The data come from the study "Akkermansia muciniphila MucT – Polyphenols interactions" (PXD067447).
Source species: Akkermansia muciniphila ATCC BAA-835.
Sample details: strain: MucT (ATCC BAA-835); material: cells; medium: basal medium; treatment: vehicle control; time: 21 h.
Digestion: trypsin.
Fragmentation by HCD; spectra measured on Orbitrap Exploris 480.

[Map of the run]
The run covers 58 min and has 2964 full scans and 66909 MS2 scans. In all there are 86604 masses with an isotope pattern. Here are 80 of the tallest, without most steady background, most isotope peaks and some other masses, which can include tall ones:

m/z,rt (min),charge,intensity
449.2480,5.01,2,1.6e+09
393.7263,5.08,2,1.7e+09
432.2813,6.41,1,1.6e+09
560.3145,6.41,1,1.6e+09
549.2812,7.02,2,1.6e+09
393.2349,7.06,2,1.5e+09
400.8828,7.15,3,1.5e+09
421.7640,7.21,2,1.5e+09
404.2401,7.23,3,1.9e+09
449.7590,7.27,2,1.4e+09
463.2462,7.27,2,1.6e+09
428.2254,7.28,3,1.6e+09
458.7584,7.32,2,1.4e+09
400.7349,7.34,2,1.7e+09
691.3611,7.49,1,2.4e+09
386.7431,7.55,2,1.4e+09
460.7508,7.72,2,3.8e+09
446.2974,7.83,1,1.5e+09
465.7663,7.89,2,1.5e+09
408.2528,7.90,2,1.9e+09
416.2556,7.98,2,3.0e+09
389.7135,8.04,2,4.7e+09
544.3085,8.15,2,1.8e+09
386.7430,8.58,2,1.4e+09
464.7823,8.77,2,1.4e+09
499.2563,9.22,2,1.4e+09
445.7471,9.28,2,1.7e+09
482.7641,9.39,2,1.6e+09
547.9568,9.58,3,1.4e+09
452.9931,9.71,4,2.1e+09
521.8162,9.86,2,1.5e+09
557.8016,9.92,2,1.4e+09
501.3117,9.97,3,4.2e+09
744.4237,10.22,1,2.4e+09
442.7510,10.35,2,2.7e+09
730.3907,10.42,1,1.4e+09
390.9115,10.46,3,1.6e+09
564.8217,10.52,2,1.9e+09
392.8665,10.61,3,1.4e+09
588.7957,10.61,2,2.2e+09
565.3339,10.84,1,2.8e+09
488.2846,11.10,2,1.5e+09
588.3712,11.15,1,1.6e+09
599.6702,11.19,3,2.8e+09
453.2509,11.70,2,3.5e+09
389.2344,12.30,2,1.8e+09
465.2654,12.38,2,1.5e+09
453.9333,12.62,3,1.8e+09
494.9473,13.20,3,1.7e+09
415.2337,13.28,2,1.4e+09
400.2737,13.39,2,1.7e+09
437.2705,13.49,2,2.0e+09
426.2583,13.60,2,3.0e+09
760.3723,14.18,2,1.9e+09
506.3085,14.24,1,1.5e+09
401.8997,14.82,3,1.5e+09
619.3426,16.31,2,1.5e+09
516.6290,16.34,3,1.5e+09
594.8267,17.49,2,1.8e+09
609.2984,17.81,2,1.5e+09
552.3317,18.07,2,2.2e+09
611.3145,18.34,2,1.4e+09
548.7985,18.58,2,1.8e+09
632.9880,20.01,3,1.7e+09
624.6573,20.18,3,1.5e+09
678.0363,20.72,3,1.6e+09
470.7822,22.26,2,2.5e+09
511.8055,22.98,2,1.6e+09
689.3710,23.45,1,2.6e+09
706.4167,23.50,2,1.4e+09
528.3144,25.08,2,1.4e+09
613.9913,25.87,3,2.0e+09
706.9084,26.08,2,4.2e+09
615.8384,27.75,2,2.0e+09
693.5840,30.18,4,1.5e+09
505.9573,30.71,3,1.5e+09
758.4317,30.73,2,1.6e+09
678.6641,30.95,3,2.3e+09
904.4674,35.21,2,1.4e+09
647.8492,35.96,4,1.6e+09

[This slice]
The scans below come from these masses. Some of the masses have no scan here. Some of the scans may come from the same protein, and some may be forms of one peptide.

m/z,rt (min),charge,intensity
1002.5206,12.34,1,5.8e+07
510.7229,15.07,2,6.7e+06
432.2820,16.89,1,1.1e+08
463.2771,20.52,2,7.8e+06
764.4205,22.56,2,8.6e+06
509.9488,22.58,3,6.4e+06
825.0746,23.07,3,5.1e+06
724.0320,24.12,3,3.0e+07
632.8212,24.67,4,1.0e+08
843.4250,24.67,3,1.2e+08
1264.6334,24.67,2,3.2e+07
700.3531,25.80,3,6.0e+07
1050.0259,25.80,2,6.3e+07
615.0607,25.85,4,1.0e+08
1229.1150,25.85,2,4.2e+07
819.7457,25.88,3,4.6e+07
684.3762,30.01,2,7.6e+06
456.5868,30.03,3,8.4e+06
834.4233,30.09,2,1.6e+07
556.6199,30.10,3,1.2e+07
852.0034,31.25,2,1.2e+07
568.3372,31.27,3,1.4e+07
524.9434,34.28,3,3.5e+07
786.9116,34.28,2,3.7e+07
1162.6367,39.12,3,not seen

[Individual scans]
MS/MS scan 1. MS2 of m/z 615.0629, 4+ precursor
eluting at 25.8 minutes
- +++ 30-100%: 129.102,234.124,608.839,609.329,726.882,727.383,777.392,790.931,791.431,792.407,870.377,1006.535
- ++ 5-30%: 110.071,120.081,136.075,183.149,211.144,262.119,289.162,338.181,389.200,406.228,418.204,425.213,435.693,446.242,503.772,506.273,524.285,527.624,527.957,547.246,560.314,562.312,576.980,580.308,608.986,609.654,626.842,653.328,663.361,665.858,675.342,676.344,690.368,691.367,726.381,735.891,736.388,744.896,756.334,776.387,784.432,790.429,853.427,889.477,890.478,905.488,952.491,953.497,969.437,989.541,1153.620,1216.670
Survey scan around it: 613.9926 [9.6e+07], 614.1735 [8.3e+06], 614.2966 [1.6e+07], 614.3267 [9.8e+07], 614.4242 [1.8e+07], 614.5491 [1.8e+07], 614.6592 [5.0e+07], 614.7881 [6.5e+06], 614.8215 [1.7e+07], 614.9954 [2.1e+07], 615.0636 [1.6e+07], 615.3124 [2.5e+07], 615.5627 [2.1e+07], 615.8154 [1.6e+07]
Proposed peptides:
* SIHSVECNVGTNPITIETGKMAR (confident, 99%)
From: Polyribonucleotide nucleotidyltransferase (pnp, B2UNA9)
Peak assignments:
m/z 110.071: Imm-H
m/z 338.181: b3+
m/z 406.228: y11+++
m/z 425.213: b4+
m/z 435.693: b8++
m/z 503.772: y9++
m/z 506.273: b5-H2O+
m/z 524.285: b5+
m/z 560.314: y10++
m/z 562.312: y5+
m/z 608.839: y11++
m/z 653.328: b6+
m/z 663.361: y6+
m/z 665.858: y12++
m/z 735.891: y14-H2O++
m/z 736.388: y14-NH3++
m/z 744.896: y14++
m/z 756.334: b7+
m/z 792.407: y7+
m/z 870.377: b8+
m/z 905.488: y8+
m/z 969.437: b9+
m/z 1006.535: y9+
m/z 1216.670: y11+
Another precursor seems to contribute: NFKAEVYVLTKEEGGR/3 at m/z 613.99, with b2+ 262.119, y3+ 289.162, y4+ 418.204, y5+ 547.246, y6+ 675.342, y7+ 776.387, y8+ 889.477

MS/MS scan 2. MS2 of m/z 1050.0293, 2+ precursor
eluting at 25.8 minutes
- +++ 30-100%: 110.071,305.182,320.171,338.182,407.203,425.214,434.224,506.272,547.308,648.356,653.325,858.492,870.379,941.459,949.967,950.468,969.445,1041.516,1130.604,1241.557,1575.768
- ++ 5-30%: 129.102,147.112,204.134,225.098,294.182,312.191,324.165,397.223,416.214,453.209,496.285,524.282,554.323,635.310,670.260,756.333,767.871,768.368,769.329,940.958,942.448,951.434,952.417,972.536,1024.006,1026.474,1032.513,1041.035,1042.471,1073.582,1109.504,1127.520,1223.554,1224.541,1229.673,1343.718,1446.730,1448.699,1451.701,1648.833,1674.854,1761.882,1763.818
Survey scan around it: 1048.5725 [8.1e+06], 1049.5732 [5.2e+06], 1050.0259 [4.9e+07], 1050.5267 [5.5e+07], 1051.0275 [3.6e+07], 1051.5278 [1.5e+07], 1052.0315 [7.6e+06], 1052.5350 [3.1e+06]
Relative to scan 1, this peptide measures about 358.18 Da lighter. Recurring here: scan 1's b3+, b4+, b5+, b6+, b7+, b8+ and b9+. Moved by the same mass: that scan's y5+ to 204.134 (y2+ here), y6+ to 305.182 (y3+ here), y7+ to 434.224 (y4+ here), y8+ to 547.308 (y5+ here), y9+ to 648.356 (y6+ here).
Proposed peptides:
* SIHSVECNVGTNPITIETGK (confident, 99%)
From: Polyribonucleotide nucleotidyltransferase (pnp, B2UNA9)
Peak assignments:
m/z 110.071: Imm-H
m/z 129.102: y1-H2O+
m/z 147.112: y1+
m/z 204.134: y2+
m/z 225.098: int(HS)
m/z 294.182: int(PIT-H2O)
m/z 305.182: y3+
m/z 312.191: int(PIT)
m/z 320.171: b3-H2O+
m/z 324.165: int(HSV)
m/z 338.182: b3+
m/z 407.203: b4-H2O+
m/z 416.214: y4-H2O+
m/z 425.214: b4+
m/z 434.224: y4+
m/z 453.209: int(HSVE)
m/z 496.285: a5+
m/z 506.272: b5-H2O+
m/z 524.282: b5+
m/z 547.308: y5+
m/z 635.310: b6-H2O+
m/z 648.356: y6+
m/z 653.325: b6+
m/z 756.333: b7+
m/z 767.871: b15-H2O++
m/z 768.368: b15-NH3++
m/z 858.492: y8+
m/z 870.379: b8+
m/z 940.958: y18-H2O++
m/z 941.459: y18-NH3++
m/z 949.967: y18++
m/z 950.468: y18++ M+1
m/z 951.434: b9-H2O+
m/z 952.417: b9-NH3+
m/z 969.445: b9+
m/z 972.536: y9+
m/z 1026.474: b10+
m/z 1041.516: precursor-NH3++
m/z 1073.582: y10+
m/z 1109.504: b11-H2O+
m/z 1127.520: b11+
m/z 1130.604: y11+
m/z 1223.554: b12-H2O+
m/z 1224.541: b12-NH3+
m/z 1229.673: y12+
m/z 1241.557: b12+
m/z 1343.718: y13+
m/z 1446.730: y14+
m/z 1451.701: b14+
m/z 1575.768: y15+
m/z 1761.882: y17+

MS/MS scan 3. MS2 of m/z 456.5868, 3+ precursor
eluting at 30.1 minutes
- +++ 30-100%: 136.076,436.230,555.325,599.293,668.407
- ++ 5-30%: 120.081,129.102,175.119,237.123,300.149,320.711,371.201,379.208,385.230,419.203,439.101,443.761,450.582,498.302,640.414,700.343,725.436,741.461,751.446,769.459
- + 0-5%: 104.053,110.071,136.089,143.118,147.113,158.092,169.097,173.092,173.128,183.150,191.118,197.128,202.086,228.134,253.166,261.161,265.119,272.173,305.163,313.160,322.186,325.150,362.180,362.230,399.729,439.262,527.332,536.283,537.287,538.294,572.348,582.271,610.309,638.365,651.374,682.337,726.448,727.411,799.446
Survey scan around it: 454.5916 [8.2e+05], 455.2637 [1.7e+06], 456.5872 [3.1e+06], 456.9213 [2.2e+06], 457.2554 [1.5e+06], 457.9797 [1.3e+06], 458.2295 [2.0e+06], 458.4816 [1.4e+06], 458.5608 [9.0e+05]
Proposed peptides:
* IRLDGLTYGGFR (confident, 99%)
From: Uncharacterized protein (Amuc_1786, B2UMP8)
Peak assignments:
m/z 120.081: Imm-F
m/z 136.076: Imm-Y
m/z 158.092: y1-NH3+
m/z 175.119: y1+
m/z 237.123: int(TY-CO)
m/z 253.166: b2-NH3+
m/z 265.119: int(TY)
m/z 300.149: y5++
m/z 305.163: y2-NH3+
m/z 322.186: y2+
m/z 362.180: y3-NH3+
m/z 379.208: y3+
m/z 385.230: b7++
m/z 419.203: y4-NH3+
m/z 436.230: y4+
m/z 450.582: precursor-H2O+++
m/z 498.302: b4+
m/z 527.332: a5+
m/z 538.294: b5-NH3+
m/z 555.325: b5+
m/z 582.271: y5-NH3+
m/z 599.293: y5+
m/z 640.414: a6+
m/z 651.374: b6-NH3+
m/z 668.407: b6+
m/z 682.337: y6-H2O+
m/z 700.343: y6+
m/z 741.461: a7+
m/z 751.446: b7-H2O+
m/z 769.459: b7+

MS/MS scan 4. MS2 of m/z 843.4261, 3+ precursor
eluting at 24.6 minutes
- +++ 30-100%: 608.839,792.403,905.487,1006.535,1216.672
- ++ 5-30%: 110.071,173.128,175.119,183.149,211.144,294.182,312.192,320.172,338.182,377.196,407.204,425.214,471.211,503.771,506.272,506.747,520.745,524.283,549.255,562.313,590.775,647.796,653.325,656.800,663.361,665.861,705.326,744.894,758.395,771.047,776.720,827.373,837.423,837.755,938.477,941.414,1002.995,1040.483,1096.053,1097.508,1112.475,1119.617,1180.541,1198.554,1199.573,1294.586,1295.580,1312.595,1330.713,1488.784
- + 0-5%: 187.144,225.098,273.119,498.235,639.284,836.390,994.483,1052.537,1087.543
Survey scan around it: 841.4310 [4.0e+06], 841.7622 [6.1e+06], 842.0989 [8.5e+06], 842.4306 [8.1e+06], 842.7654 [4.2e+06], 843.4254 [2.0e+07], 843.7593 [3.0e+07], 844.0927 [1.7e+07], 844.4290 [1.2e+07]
Relative to scan 1, this peptide measures about 71.03 Da heavier. The peaks in common include scan 1's y7+, y8+, y9+, y9++, y11+, y11++, y12++ and y14++. Shifted by that mass, divided by the ion's charge: that scan's b7+ to 827.373, b8+ to 941.414, b8++ to 471.211, b9+ to 1040.483.
Proposed peptides:
* SIHSVEC(pam)NVGTNPITIETGKMAR (probable, 90%)
From: Polyribonucleotide nucleotidyltransferase (pnp, B2UNA9)
Peak assignments:
m/z 110.071: Imm-H
m/z 173.128: a2+
m/z 175.119: y1+
m/z 183.149: int(PI-CO)
m/z 211.144: int(PI)
m/z 225.098: int(HS)
m/z 273.119: int(GTN)
m/z 294.182: int(PIT-H2O)
m/z 312.192: int(PIT)
m/z 320.172: b3-H2O+
m/z 338.182: b3+
m/z 377.196: y3+
m/z 407.204: b4-H2O+
m/z 425.214: b4+
m/z 471.211: b8++
m/z 503.771: y9++
m/z 506.272: b5-H2O+
m/z 520.745: b9++
m/z 524.283: b5+
m/z 549.255: b10++
m/z 562.313: y5+
m/z 590.775: b11-H2O++
m/z 608.839: y11++
m/z 647.796: b12-H2O++
m/z 653.325: b6+
m/z 656.800: b12++
m/z 663.361: y6+
m/z 665.861: y12++
m/z 705.326: b13++
m/z 744.894: y14++
m/z 776.720: y21+++
m/z 792.403: y7+
m/z 827.373: b7+
m/z 837.423: precursor-H2O+++
m/z 837.755: precursor-NH3+++
m/z 905.487: y8+
m/z 938.477: y17++
m/z 941.414: b8+
m/z 994.483: y18-NH3++
m/z 1002.995: y18++
m/z 1006.535: y9+
m/z 1040.483: b9+
m/z 1052.537: y19++
m/z 1096.053: y20++
m/z 1097.508: b10+
m/z 1119.617: y10+
m/z 1180.541: b11-H2O+
m/z 1198.554: b11+
m/z 1216.672: y11+
m/z 1294.586: b12-H2O+
m/z 1295.580: b12-NH3+
m/z 1312.595: b12+
m/z 1330.713: y12+
m/z 1488.784: y14+

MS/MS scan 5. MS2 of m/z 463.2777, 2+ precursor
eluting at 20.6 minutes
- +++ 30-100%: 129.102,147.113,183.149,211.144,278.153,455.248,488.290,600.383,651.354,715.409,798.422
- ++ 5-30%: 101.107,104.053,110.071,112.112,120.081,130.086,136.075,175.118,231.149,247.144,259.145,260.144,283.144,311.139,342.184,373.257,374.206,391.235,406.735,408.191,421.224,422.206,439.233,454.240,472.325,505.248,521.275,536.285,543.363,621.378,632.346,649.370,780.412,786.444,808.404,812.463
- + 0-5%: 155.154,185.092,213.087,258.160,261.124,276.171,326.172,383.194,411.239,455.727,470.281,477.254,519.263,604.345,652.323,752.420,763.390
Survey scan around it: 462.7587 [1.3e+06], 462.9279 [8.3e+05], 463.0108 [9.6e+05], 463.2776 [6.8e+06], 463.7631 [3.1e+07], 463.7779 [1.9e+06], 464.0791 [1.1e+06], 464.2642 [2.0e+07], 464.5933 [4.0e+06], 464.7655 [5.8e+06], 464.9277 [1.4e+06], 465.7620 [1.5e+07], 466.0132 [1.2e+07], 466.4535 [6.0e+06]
Proposed peptides:
* (+26)-LADGAVVVR (likely, 75%)
* other (unlikely, 25%)
From: Polyribonucleotide nucleotidyltransferase (pnp, B2UNA9), if the peptide is right
Peak assignments:
m/z 112.112: a1+
m/z 175.118: y1+
m/z 183.149: a2+
m/z 211.144: b2+
m/z 326.172: b3+
m/z 373.257: y3+
m/z 383.194: b4+
m/z 472.325: y4+
m/z 543.363: y5+
m/z 600.383: y6+
m/z 715.409: y7+
m/z 786.444: y8+

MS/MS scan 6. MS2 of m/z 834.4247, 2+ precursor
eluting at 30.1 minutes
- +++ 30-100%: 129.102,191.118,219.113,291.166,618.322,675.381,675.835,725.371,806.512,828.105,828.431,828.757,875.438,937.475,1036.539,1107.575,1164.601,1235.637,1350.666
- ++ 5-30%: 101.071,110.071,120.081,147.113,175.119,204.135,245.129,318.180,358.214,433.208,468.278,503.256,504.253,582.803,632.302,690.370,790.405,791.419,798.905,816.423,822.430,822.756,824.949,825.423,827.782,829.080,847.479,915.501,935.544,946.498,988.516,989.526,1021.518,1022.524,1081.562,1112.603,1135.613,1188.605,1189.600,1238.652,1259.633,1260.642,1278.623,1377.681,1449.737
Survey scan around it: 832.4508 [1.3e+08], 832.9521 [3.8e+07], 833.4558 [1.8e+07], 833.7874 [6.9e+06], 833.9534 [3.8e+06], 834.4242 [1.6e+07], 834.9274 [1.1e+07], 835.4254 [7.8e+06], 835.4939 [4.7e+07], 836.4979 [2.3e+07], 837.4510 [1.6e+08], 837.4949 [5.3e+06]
Proposed peptides:
* AFVDAGAVFDREVSGK (confident, 99%)
From: Uncharacterized protein (Amuc_1786, B2UMP8)
Peak assignments:
m/z 120.081: Imm-F
m/z 129.102: y1-H2O+
m/z 147.113: y1+
m/z 191.118: a2+
m/z 204.135: y2+
m/z 219.113: b2+
m/z 291.166: y3+
m/z 318.180: b3+
m/z 433.208: b4+
m/z 582.803: y11++
m/z 618.322: y12++
m/z 632.302: b7+
m/z 675.381: y6+
m/z 675.835: y13++
m/z 725.371: y14++
m/z 790.405: y7+
m/z 798.905: y15++
m/z 825.423: precursor-H2O++
m/z 937.475: y8+
m/z 1036.539: y9+
m/z 1107.575: y10+
m/z 1164.601: y11+
m/z 1235.637: y12+
m/z 1278.623: b12+
m/z 1350.666: y13+
m/z 1377.681: b13+
m/z 1449.737: y14+
Another precursor seems to contribute: KMQEILTAPVKAAELPQFPGSSR/3 at m/z 833.45, with y1+ 175.119, y5+ 503.256, y8+ 875.438, b8+ 915.501, y9+ 988.516, y11+ 1188.605, y12+ 1259.633

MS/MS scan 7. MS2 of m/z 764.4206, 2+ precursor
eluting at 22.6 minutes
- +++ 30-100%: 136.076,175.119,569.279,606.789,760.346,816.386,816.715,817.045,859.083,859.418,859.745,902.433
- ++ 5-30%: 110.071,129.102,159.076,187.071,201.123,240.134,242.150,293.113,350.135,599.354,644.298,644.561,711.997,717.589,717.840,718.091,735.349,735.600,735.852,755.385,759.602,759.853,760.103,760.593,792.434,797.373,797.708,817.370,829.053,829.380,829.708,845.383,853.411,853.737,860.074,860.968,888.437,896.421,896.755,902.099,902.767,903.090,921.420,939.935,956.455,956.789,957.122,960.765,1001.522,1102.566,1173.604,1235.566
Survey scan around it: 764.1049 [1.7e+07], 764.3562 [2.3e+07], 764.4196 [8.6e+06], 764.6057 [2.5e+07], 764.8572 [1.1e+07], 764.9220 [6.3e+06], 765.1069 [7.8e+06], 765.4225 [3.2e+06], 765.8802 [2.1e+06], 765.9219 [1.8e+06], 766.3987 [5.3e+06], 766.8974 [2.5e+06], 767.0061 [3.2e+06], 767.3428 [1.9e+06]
Proposed peptides:
* GLAIATLKPEC(pam)GGAR (unlikely, 20%)
* GLALATLKPEC(pam)GGAR (unlikely, 20%)
* other (possible, 60%)
I/L variants: identical fragment masses.
From: Uncharacterized protein (Amuc_1786, B2UMP8), if the peptide is right
Peak assignments (top candidate):
m/z 175.119: y1+
m/z 242.150: b3+
m/z 760.346: y7+
m/z 888.437: y8+
m/z 1001.522: y9+
m/z 1102.566: y10+
m/z 1173.604: y11+

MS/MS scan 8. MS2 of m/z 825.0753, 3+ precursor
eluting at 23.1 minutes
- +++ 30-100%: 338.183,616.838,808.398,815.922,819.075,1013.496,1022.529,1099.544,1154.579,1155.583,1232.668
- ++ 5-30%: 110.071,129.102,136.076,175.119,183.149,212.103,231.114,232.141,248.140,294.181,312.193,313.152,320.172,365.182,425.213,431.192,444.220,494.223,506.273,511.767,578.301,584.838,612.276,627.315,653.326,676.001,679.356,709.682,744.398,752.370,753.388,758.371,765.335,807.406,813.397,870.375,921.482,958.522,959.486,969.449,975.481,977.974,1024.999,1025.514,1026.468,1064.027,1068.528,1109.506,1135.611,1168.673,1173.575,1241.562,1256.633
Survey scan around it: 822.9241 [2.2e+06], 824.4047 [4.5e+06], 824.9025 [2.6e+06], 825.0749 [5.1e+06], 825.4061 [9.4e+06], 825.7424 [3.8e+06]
Against scan 1, the neutral mass is about 15.98 Da heavier. The peaks in common include scan 1's b3+, b4+, b6+, b8+ and b9+. Shifted by that mass: that scan's y5+ to 578.301, y6+ to 679.356, y7+ to 808.398, y8+ to 921.482, y9+ to 1022.529.
Proposed peptides:
* SIHSVECNVGTNPITIETGKM(ox)AR (confident, 99%)
From: Polyribonucleotide nucleotidyltransferase (pnp, B2UNA9)
Peak assignments:
m/z 110.071: Imm-H
m/z 175.119: y1+
m/z 212.103: int(NP)
m/z 294.181: int(PIT-H2O)
m/z 312.193: int(PIT)
m/z 313.152: int(TNP)
m/z 320.172: b3-H2O+
m/z 338.183: b3+
m/z 425.213: b4+
m/z 506.273: b5-H2O+
m/z 511.767: y9++
m/z 578.301: y5+
m/z 584.838: y11-CH4SO++
m/z 612.276: b12-H2O++
m/z 616.838: y11++
m/z 653.326: b6+
m/z 679.356: y6+
m/z 744.398: y7-CH4SO+
m/z 758.371: y21+++
m/z 808.398: y7+
m/z 819.075: precursor-H2O+++
m/z 870.375: b8+
m/z 921.482: y8+
m/z 969.449: b9+
m/z 975.481: y18++
m/z 1022.529: y9+
m/z 1024.999: y19++
m/z 1026.468: b10+
m/z 1068.528: y20++
m/z 1109.506: b11-H2O+
m/z 1135.611: y10+
m/z 1168.673: y11-CH4SO+
m/z 1232.668: y11+
m/z 1241.562: b12+

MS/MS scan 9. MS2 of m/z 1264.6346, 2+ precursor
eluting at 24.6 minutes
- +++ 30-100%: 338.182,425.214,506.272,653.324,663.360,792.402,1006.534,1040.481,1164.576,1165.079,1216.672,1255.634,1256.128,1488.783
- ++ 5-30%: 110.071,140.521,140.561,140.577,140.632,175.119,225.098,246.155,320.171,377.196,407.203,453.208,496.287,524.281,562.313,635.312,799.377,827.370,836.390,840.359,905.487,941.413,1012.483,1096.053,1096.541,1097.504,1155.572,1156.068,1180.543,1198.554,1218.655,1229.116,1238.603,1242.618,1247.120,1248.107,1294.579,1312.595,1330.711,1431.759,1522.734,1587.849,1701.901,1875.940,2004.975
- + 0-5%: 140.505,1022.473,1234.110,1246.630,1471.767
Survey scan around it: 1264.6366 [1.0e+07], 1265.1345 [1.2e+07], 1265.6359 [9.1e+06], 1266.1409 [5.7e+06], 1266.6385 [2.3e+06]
Same neutral mass as scan 4, in a different charge state and at about the same time. Recurring here: that scan's y6+, y7+, y8+, y9+, y11+, y12+, y14+ and y20++.
Proposed peptides:
* SIHSVEC(pam)NVGTNPITIETGKMAR (probable, 90%)
From: Polyribonucleotide nucleotidyltransferase (pnp, B2UNA9)
Peak assignments:
m/z 110.071: Imm-H
m/z 175.119: y1+
m/z 225.098: int(HS)
m/z 246.155: y2+
m/z 320.171: b3-H2O+
m/z 338.182: b3+
m/z 377.196: y3+
m/z 407.203: b4-H2O+
m/z 425.214: b4+
m/z 453.208: int(HSVE)
m/z 496.287: a5+
m/z 506.272: b5-H2O+
m/z 524.281: b5+
m/z 562.313: y5+
m/z 635.312: b6-H2O+
m/z 653.324: b6+
m/z 663.360: y6+
m/z 792.402: y7+
m/z 799.377: a7+
m/z 827.370: b7+
m/z 905.487: y8+
m/z 941.413: b8+
m/z 1006.534: y9+
m/z 1012.483: b19++
m/z 1022.473: b9-H2O+
m/z 1040.481: b9+
m/z 1096.053: y20++
m/z 1097.504: b10+
m/z 1155.572: y21-H2O++
m/z 1156.068: y21-NH3++
m/z 1164.576: y21++
m/z 1165.079: y21++ M+1
m/z 1180.543: b11-H2O+
m/z 1198.554: b11+
m/z 1216.672: y11+
m/z 1255.634: precursor-H2O++
m/z 1256.128: precursor-NH3++
m/z 1294.579: b12-H2O+
m/z 1312.595: b12+
m/z 1330.711: y12+
m/z 1431.759: y13+
m/z 1471.767: y14-NH3+
m/z 1488.783: y14+
m/z 1522.734: b14+
m/z 1587.849: y15+
m/z 1701.901: y16+
m/z 1875.940: y17+
m/z 2004.975: y18+

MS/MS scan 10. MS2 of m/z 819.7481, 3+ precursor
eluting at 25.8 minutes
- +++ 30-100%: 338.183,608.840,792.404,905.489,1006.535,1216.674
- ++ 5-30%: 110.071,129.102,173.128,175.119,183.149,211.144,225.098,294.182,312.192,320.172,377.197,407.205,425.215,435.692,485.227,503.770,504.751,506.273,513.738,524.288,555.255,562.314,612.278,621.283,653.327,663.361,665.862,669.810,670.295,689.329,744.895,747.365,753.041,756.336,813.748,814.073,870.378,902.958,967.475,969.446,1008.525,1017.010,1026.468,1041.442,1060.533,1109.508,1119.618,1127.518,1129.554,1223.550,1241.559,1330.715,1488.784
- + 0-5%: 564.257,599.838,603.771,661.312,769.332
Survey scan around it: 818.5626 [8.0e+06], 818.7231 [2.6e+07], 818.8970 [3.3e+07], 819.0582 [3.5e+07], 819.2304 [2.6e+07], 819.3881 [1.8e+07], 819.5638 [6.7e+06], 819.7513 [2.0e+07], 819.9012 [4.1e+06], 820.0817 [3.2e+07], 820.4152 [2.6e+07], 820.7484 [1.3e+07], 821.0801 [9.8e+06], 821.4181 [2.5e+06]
Same neutral mass as scan 1, in a different charge state and at about the same time. Shared peaks include scan 1's y7+, y8+, y9+, y9++, y11+, y11++, y12++ and y14++.
Proposed peptides:
* SIHSVECNVGTNPITIETGKMAR (confident, 99%)
From: Polyribonucleotide nucleotidyltransferase (pnp, B2UNA9)
Peak assignments:
m/z 110.071: Imm-H
m/z 173.128: a2+
m/z 175.119: y1+
m/z 183.149: int(PI-CO)
m/z 211.144: int(PI)
m/z 225.098: int(HS)
m/z 294.182: int(PIT-H2O)
m/z 312.192: int(PIT)
m/z 320.172: b3-H2O+
m/z 338.183: b3+
m/z 377.197: y3+
m/z 407.205: b4-H2O+
m/z 425.215: b4+
m/z 435.692: b8++
m/z 485.227: b9++
m/z 503.770: y9++
m/z 506.273: b5-H2O+
m/z 513.738: b10++
m/z 524.288: b5+
m/z 555.255: b11-H2O++
m/z 562.314: y5+
m/z 564.257: b11++
m/z 599.838: y11-H2O++
m/z 608.840: y11++
m/z 612.278: b12-H2O++
m/z 621.283: b12++
m/z 653.327: b6+
m/z 663.361: y6+
m/z 665.862: y12++
m/z 669.810: b13++
m/z 744.895: y14++
m/z 753.041: y21+++
m/z 756.336: b7+
m/z 792.404: y7+
m/z 813.748: precursor-H2O+++
m/z 814.073: precursor-NH3+++
m/z 870.378: b8+
m/z 902.958: y17++
m/z 905.489: y8+
m/z 967.475: y18++
m/z 969.446: b9+
m/z 1006.535: y9+
m/z 1017.010: y19++
m/z 1026.468: b10+
m/z 1060.533: y20++
m/z 1109.508: b11-H2O+
m/z 1119.618: y10+
m/z 1127.518: b11+
m/z 1216.674: y11+
m/z 1223.550: b12-H2O+
m/z 1241.559: b12+
m/z 1330.715: y12+
m/z 1488.784: y14+

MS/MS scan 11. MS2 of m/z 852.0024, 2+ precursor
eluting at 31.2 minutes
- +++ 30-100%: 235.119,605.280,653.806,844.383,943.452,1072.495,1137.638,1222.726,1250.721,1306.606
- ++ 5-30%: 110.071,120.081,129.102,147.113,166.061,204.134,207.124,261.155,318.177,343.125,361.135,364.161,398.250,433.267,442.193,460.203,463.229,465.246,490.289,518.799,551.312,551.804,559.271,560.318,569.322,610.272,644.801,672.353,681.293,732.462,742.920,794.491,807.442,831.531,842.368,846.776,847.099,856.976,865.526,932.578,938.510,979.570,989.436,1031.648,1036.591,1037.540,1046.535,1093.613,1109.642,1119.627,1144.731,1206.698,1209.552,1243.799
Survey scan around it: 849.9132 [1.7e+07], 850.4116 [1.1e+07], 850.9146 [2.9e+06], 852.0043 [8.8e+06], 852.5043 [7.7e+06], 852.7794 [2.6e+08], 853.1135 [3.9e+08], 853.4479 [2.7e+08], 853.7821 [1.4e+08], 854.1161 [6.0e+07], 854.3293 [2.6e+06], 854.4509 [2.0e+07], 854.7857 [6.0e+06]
Proposed peptides:
* SGDTVVLVTVVSATKVK (probable, 90%)
From: Polyribonucleotide nucleotidyltransferase (pnp, B2UNA9)
Peak assignments:
m/z 129.102: y1-H2O+
m/z 147.113: y1+
m/z 343.125: b4-H2O+
m/z 361.135: b4+
m/z 442.193: b5-H2O+
m/z 460.203: b5+
m/z 559.271: b6+
m/z 672.353: b7+
m/z 732.462: y7+
m/z 831.531: y8+
m/z 932.578: y9+
m/z 1031.648: y10+
m/z 1144.731: y11+
m/z 1243.799: y12+
Another precursor seems to contribute: QLRPVSIANGTIPHEVYSEFGGGK/3 at m/z 852.78, with y2+ 204.134, y3+ 261.155, y4+ 318.177, b3+ 398.250, y5+ 465.246, b7+ 794.491, y8+ 844.383, b8+ 865.526, y9+ 943.452, b9+ 979.570, b10+ 1036.591, y10+ 1072.495, b11+ 1137.638, y11+ 1209.552, b12+ 1250.721, y12+ 1306.606

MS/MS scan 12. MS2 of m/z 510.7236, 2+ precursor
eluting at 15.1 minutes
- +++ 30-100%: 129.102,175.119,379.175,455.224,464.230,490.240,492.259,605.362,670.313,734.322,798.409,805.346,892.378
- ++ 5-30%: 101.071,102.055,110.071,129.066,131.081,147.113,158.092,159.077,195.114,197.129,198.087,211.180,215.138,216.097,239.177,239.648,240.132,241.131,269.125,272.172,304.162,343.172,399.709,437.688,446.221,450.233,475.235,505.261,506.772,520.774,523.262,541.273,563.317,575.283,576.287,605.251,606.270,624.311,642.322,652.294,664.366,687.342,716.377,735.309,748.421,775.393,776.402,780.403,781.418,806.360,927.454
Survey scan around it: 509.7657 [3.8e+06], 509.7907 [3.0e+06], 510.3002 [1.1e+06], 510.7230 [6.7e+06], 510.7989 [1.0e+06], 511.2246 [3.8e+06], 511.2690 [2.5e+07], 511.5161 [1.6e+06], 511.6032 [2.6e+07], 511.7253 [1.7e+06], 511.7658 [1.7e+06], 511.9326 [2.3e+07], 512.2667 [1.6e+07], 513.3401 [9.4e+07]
Proposed peptides:
* GASAEDWER (confident, 99%)
From: Uncharacterized protein (Amuc_1786, B2UMP8)
Peak assignments:
m/z 101.071: a2+
m/z 102.055: Imm-E
m/z 129.066: b2+
m/z 158.092: y1-NH3+
m/z 175.119: y1+
m/z 198.087: b3-H2O+
m/z 216.097: b3+
m/z 269.125: b4-H2O+
m/z 304.162: y2+
m/z 437.688: y7-H2O++
m/z 490.240: y3+
m/z 805.346: y6+
m/z 892.378: y7+
Another precursor seems to contribute: EGRPTEKEILTCR/3 at m/z 511.27, with b3+ 343.172, y3+ 379.175, y4+ 492.259, b5+ 541.273, b6+ 670.313, b7+ 798.409, b8+ 927.454

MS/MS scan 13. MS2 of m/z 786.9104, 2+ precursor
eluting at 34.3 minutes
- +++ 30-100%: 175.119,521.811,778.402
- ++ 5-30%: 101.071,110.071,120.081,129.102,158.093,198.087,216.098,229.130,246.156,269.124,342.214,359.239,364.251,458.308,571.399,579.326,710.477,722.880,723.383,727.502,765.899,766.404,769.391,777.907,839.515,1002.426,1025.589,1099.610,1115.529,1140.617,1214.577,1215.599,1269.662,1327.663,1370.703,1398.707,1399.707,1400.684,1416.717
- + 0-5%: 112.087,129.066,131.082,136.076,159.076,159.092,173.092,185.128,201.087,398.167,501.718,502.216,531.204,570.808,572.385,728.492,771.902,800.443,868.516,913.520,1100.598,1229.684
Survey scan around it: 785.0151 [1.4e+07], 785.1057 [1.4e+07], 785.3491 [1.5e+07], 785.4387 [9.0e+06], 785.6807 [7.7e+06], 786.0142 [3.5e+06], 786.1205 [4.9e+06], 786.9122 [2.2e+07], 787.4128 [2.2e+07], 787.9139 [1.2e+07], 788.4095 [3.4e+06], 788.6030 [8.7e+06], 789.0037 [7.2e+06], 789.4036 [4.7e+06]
Relative to scan 12, the neutral mass is about 552.37 Da heavier. The peaks in common include scan 12's b2+, b3+ and y1+.
Proposed peptides:
* GASAEDWERIVLAR (confident, 99%)
From: Uncharacterized protein (Amuc_1786, B2UMP8)
Peak assignments:
m/z 101.071: a2+
m/z 112.087: Imm-R-NH3
m/z 129.066: b2+
m/z 131.082: int(AS-CO)
m/z 158.093: y1-NH3+
m/z 159.076: int(AS)
m/z 159.092: Imm-W
m/z 173.092: int(AE-CO)
m/z 175.119: y1+
m/z 185.128: int(LA)
m/z 198.087: b3-H2O+
m/z 201.087: int(AE)
m/z 216.098: b3+
m/z 229.130: y2-NH3+
m/z 246.156: y2+
m/z 269.124: b4-H2O+
m/z 342.214: y3-NH3+
m/z 359.239: y3+
m/z 398.167: b5-H2O+
m/z 458.308: y4+
m/z 501.718: b9++
m/z 502.216: b9++ M+1
m/z 521.811: y8++
m/z 531.204: b6+
m/z 570.808: y9-NH3++
m/z 579.326: y9++
m/z 722.880: y12++
m/z 723.383: y12++ M+1
m/z 777.907: precursor-H2O++
m/z 778.402: precursor-NH3++
m/z 839.515: y7-NH3+
m/z 1002.426: b9+
m/z 1025.589: y8-NH3+
m/z 1140.617: y9-NH3+
m/z 1214.577: b11+
m/z 1269.662: y10-NH3+
m/z 1327.663: b12+
m/z 1370.703: a13+
m/z 1398.707: b13+
m/z 1399.707: b13+ M+1

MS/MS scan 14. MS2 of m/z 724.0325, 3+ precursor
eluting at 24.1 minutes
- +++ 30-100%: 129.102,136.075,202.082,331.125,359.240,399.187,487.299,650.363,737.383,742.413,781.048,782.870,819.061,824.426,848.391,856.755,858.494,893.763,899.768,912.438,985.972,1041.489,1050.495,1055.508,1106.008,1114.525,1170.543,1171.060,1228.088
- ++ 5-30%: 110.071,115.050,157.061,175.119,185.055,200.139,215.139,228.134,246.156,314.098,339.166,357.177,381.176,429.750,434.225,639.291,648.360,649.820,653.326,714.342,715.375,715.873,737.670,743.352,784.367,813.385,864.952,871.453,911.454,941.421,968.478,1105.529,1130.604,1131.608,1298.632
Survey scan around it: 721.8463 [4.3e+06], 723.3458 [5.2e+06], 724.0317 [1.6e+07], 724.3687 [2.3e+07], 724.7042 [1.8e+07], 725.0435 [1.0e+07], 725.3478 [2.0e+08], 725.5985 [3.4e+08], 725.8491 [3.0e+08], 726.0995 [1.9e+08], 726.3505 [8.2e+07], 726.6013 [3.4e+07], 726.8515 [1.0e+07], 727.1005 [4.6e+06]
Proposed peptides:
* SIHSVEC(pam)NVGTNPITIETGK (possible, 40%)
* other (possible, 60%)
From: Polyribonucleotide nucleotidyltransferase (pnp, B2UNA9), if the peptide is right
Peak assignments:
m/z 110.071: Imm-H
m/z 129.102: y1-H2O+
m/z 429.750: y8++
m/z 434.225: y4+
m/z 648.360: y6+
m/z 653.326: b6+
m/z 858.494: y8+
m/z 941.421: b8+
m/z 1130.604: y11+
m/z 1131.608: y11+ M+1

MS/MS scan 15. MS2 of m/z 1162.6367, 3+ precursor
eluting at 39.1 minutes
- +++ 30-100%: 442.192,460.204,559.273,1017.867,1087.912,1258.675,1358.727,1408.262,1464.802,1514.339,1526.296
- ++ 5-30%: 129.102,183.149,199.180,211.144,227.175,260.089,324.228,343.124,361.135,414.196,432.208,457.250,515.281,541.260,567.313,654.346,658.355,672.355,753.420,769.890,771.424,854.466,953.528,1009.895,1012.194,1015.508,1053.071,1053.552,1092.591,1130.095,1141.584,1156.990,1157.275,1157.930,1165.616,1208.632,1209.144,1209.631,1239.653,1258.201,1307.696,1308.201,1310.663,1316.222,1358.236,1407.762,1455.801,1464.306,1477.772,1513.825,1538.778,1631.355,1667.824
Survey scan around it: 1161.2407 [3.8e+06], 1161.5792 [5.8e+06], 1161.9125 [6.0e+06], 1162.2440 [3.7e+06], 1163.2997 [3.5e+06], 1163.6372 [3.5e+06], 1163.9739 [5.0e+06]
Compared with scan 11, the neutral mass is about 1782.90 Da heavier. Shared peaks include that scan's b4+, b5+, b6+ and b7+.
Proposed peptides:
* SGDTVVLVTVVSATKVKEGQTFFPLSVEYKEK (probable, 90%)
From: Polyribonucleotide nucleotidyltransferase (pnp, B2UNA9)
Peak assignments:
m/z 129.102: y1-H2O+
m/z 260.089: b3+
m/z 343.124: b4-H2O+
m/z 361.135: b4+
m/z 432.208: a5+
m/z 442.192: b5-H2O+
m/z 460.204: b5+
m/z 541.260: b6-H2O+
m/z 559.273: b6+
m/z 567.313: y4+
m/z 654.346: b7-H2O+
m/z 672.355: b7+
m/z 753.420: b8-H2O+
m/z 771.424: b8+
m/z 854.466: b9-H2O+
m/z 953.528: b10-H2O+
m/z 1092.591: y9+
m/z 1208.632: y21++
m/z 1209.144: y21++ M+1
m/z 1239.653: y10+
m/z 1307.696: y23++
m/z 1358.236: y24++
m/z 1407.762: y25++
m/z 1408.262: y25++ M+1
m/z 1455.801: y26-NH3++
m/z 1464.306: y26++
m/z 1513.825: y27++

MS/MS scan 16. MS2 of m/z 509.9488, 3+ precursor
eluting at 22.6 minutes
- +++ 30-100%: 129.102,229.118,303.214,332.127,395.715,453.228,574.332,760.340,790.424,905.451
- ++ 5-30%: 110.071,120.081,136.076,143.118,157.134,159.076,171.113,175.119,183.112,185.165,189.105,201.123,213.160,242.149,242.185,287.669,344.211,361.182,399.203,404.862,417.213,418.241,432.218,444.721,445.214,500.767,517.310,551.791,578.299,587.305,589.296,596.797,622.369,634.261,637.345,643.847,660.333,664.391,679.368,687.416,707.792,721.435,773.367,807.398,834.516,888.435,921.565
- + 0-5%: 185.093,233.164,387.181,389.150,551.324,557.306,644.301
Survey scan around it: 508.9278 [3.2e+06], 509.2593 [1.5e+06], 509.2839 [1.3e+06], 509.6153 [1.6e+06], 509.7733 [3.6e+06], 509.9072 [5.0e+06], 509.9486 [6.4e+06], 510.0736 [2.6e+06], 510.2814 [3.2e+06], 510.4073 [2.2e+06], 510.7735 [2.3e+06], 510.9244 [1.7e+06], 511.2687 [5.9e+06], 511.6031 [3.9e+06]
Proposed peptides:
* GLAIATLKPEC(pam)GGAR (unlikely, 35%)
* GLALATLKPEC(pam)GGAR (unlikely, 35%)
* other (unlikely, 30%)
I/L variants: identical fragment masses.
From: Uncharacterized protein (Amuc_1786, B2UMP8), if the peptide is right
Peak assignments (top candidate):
m/z 143.118: a2+
m/z 171.113: b2+
m/z 175.119: y1+
m/z 242.149: b3+
m/z 444.721: y8++
m/z 551.791: y10++
m/z 578.299: y11-H2O++
m/z 587.305: y11++
m/z 643.847: y12++
m/z 679.368: y13++
m/z 760.340: y7+
m/z 888.435: y8+

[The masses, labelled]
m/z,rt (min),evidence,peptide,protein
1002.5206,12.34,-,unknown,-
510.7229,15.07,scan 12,GASAEDWER,Uncharacterized protein (B2UMP8)
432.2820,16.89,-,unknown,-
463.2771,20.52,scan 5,(+26)-LADGAVVVR (uncertain),"pnp, if the peptide is right"
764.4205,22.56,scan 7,GLAIATLKPEC(pam)GGAR (only a guess),"Uncharacterized protein (B2UMP8), if the peptide is right"
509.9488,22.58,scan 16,GLAIATLKPEC(pam)GGAR (only a guess),"Uncharacterized protein (B2UMP8), if the peptide is right"
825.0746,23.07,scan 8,SIHSVECNVGTNPITIETGKM(ox)AR,pnp
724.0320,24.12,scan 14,SIHSVEC(pam)NVGTNPITIETGK (only a guess),"pnp, if the peptide is right"
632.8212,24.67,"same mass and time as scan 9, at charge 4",SIHSVEC(pam)NVGTNPITIETGKMAR,pnp
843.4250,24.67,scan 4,SIHSVEC(pam)NVGTNPITIETGKMAR,pnp
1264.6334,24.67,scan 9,SIHSVEC(pam)NVGTNPITIETGKMAR,pnp
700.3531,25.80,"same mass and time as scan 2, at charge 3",SIHSVECNVGTNPITIETGK,pnp
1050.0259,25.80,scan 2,SIHSVECNVGTNPITIETGK,pnp
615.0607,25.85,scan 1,SIHSVECNVGTNPITIETGKMAR,pnp
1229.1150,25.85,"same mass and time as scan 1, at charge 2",SIHSVECNVGTNPITIETGKMAR,pnp
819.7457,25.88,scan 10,SIHSVECNVGTNPITIETGKMAR,pnp
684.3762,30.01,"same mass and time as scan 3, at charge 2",IRLDGLTYGGFR,Uncharacterized protein (B2UMP8)
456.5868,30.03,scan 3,IRLDGLTYGGFR,Uncharacterized protein (B2UMP8)
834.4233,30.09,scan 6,AFVDAGAVFDREVSGK,Uncharacterized protein (B2UMP8)
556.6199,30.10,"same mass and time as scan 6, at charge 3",AFVDAGAVFDREVSGK,Uncharacterized protein (B2UMP8)
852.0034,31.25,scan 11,SGDTVVLVTVVSATKVK,pnp
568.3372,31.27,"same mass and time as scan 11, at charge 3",SGDTVVLVTVVSATKVK,pnp
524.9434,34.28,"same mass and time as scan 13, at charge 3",GASAEDWERIVLAR,Uncharacterized protein (B2UMP8)
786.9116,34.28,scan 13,GASAEDWERIVLAR,Uncharacterized protein (B2UMP8)
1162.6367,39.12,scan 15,SGDTVVLVTVVSATKVKEGQTFFPLSVEYKEK,pnp

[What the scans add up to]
- Scans 1, 2, 4, 8, 9, 10, 11 and 15: 4 peptides of Polyribonucleotide nucleotidyltransferase (pnp, B2UNA9). These scans cover residues 2-24 and 34-65 of its 714 residues. Scans 5 and 14 may belong here too.
- Scans 3, 6, 12 and 13: 4 peptides of Uncharacterized protein (Amuc_1786, B2UMP8). These scans cover residues 52-81 and 221-232 of its 278 residues. Scans 7 and 16 may belong here too.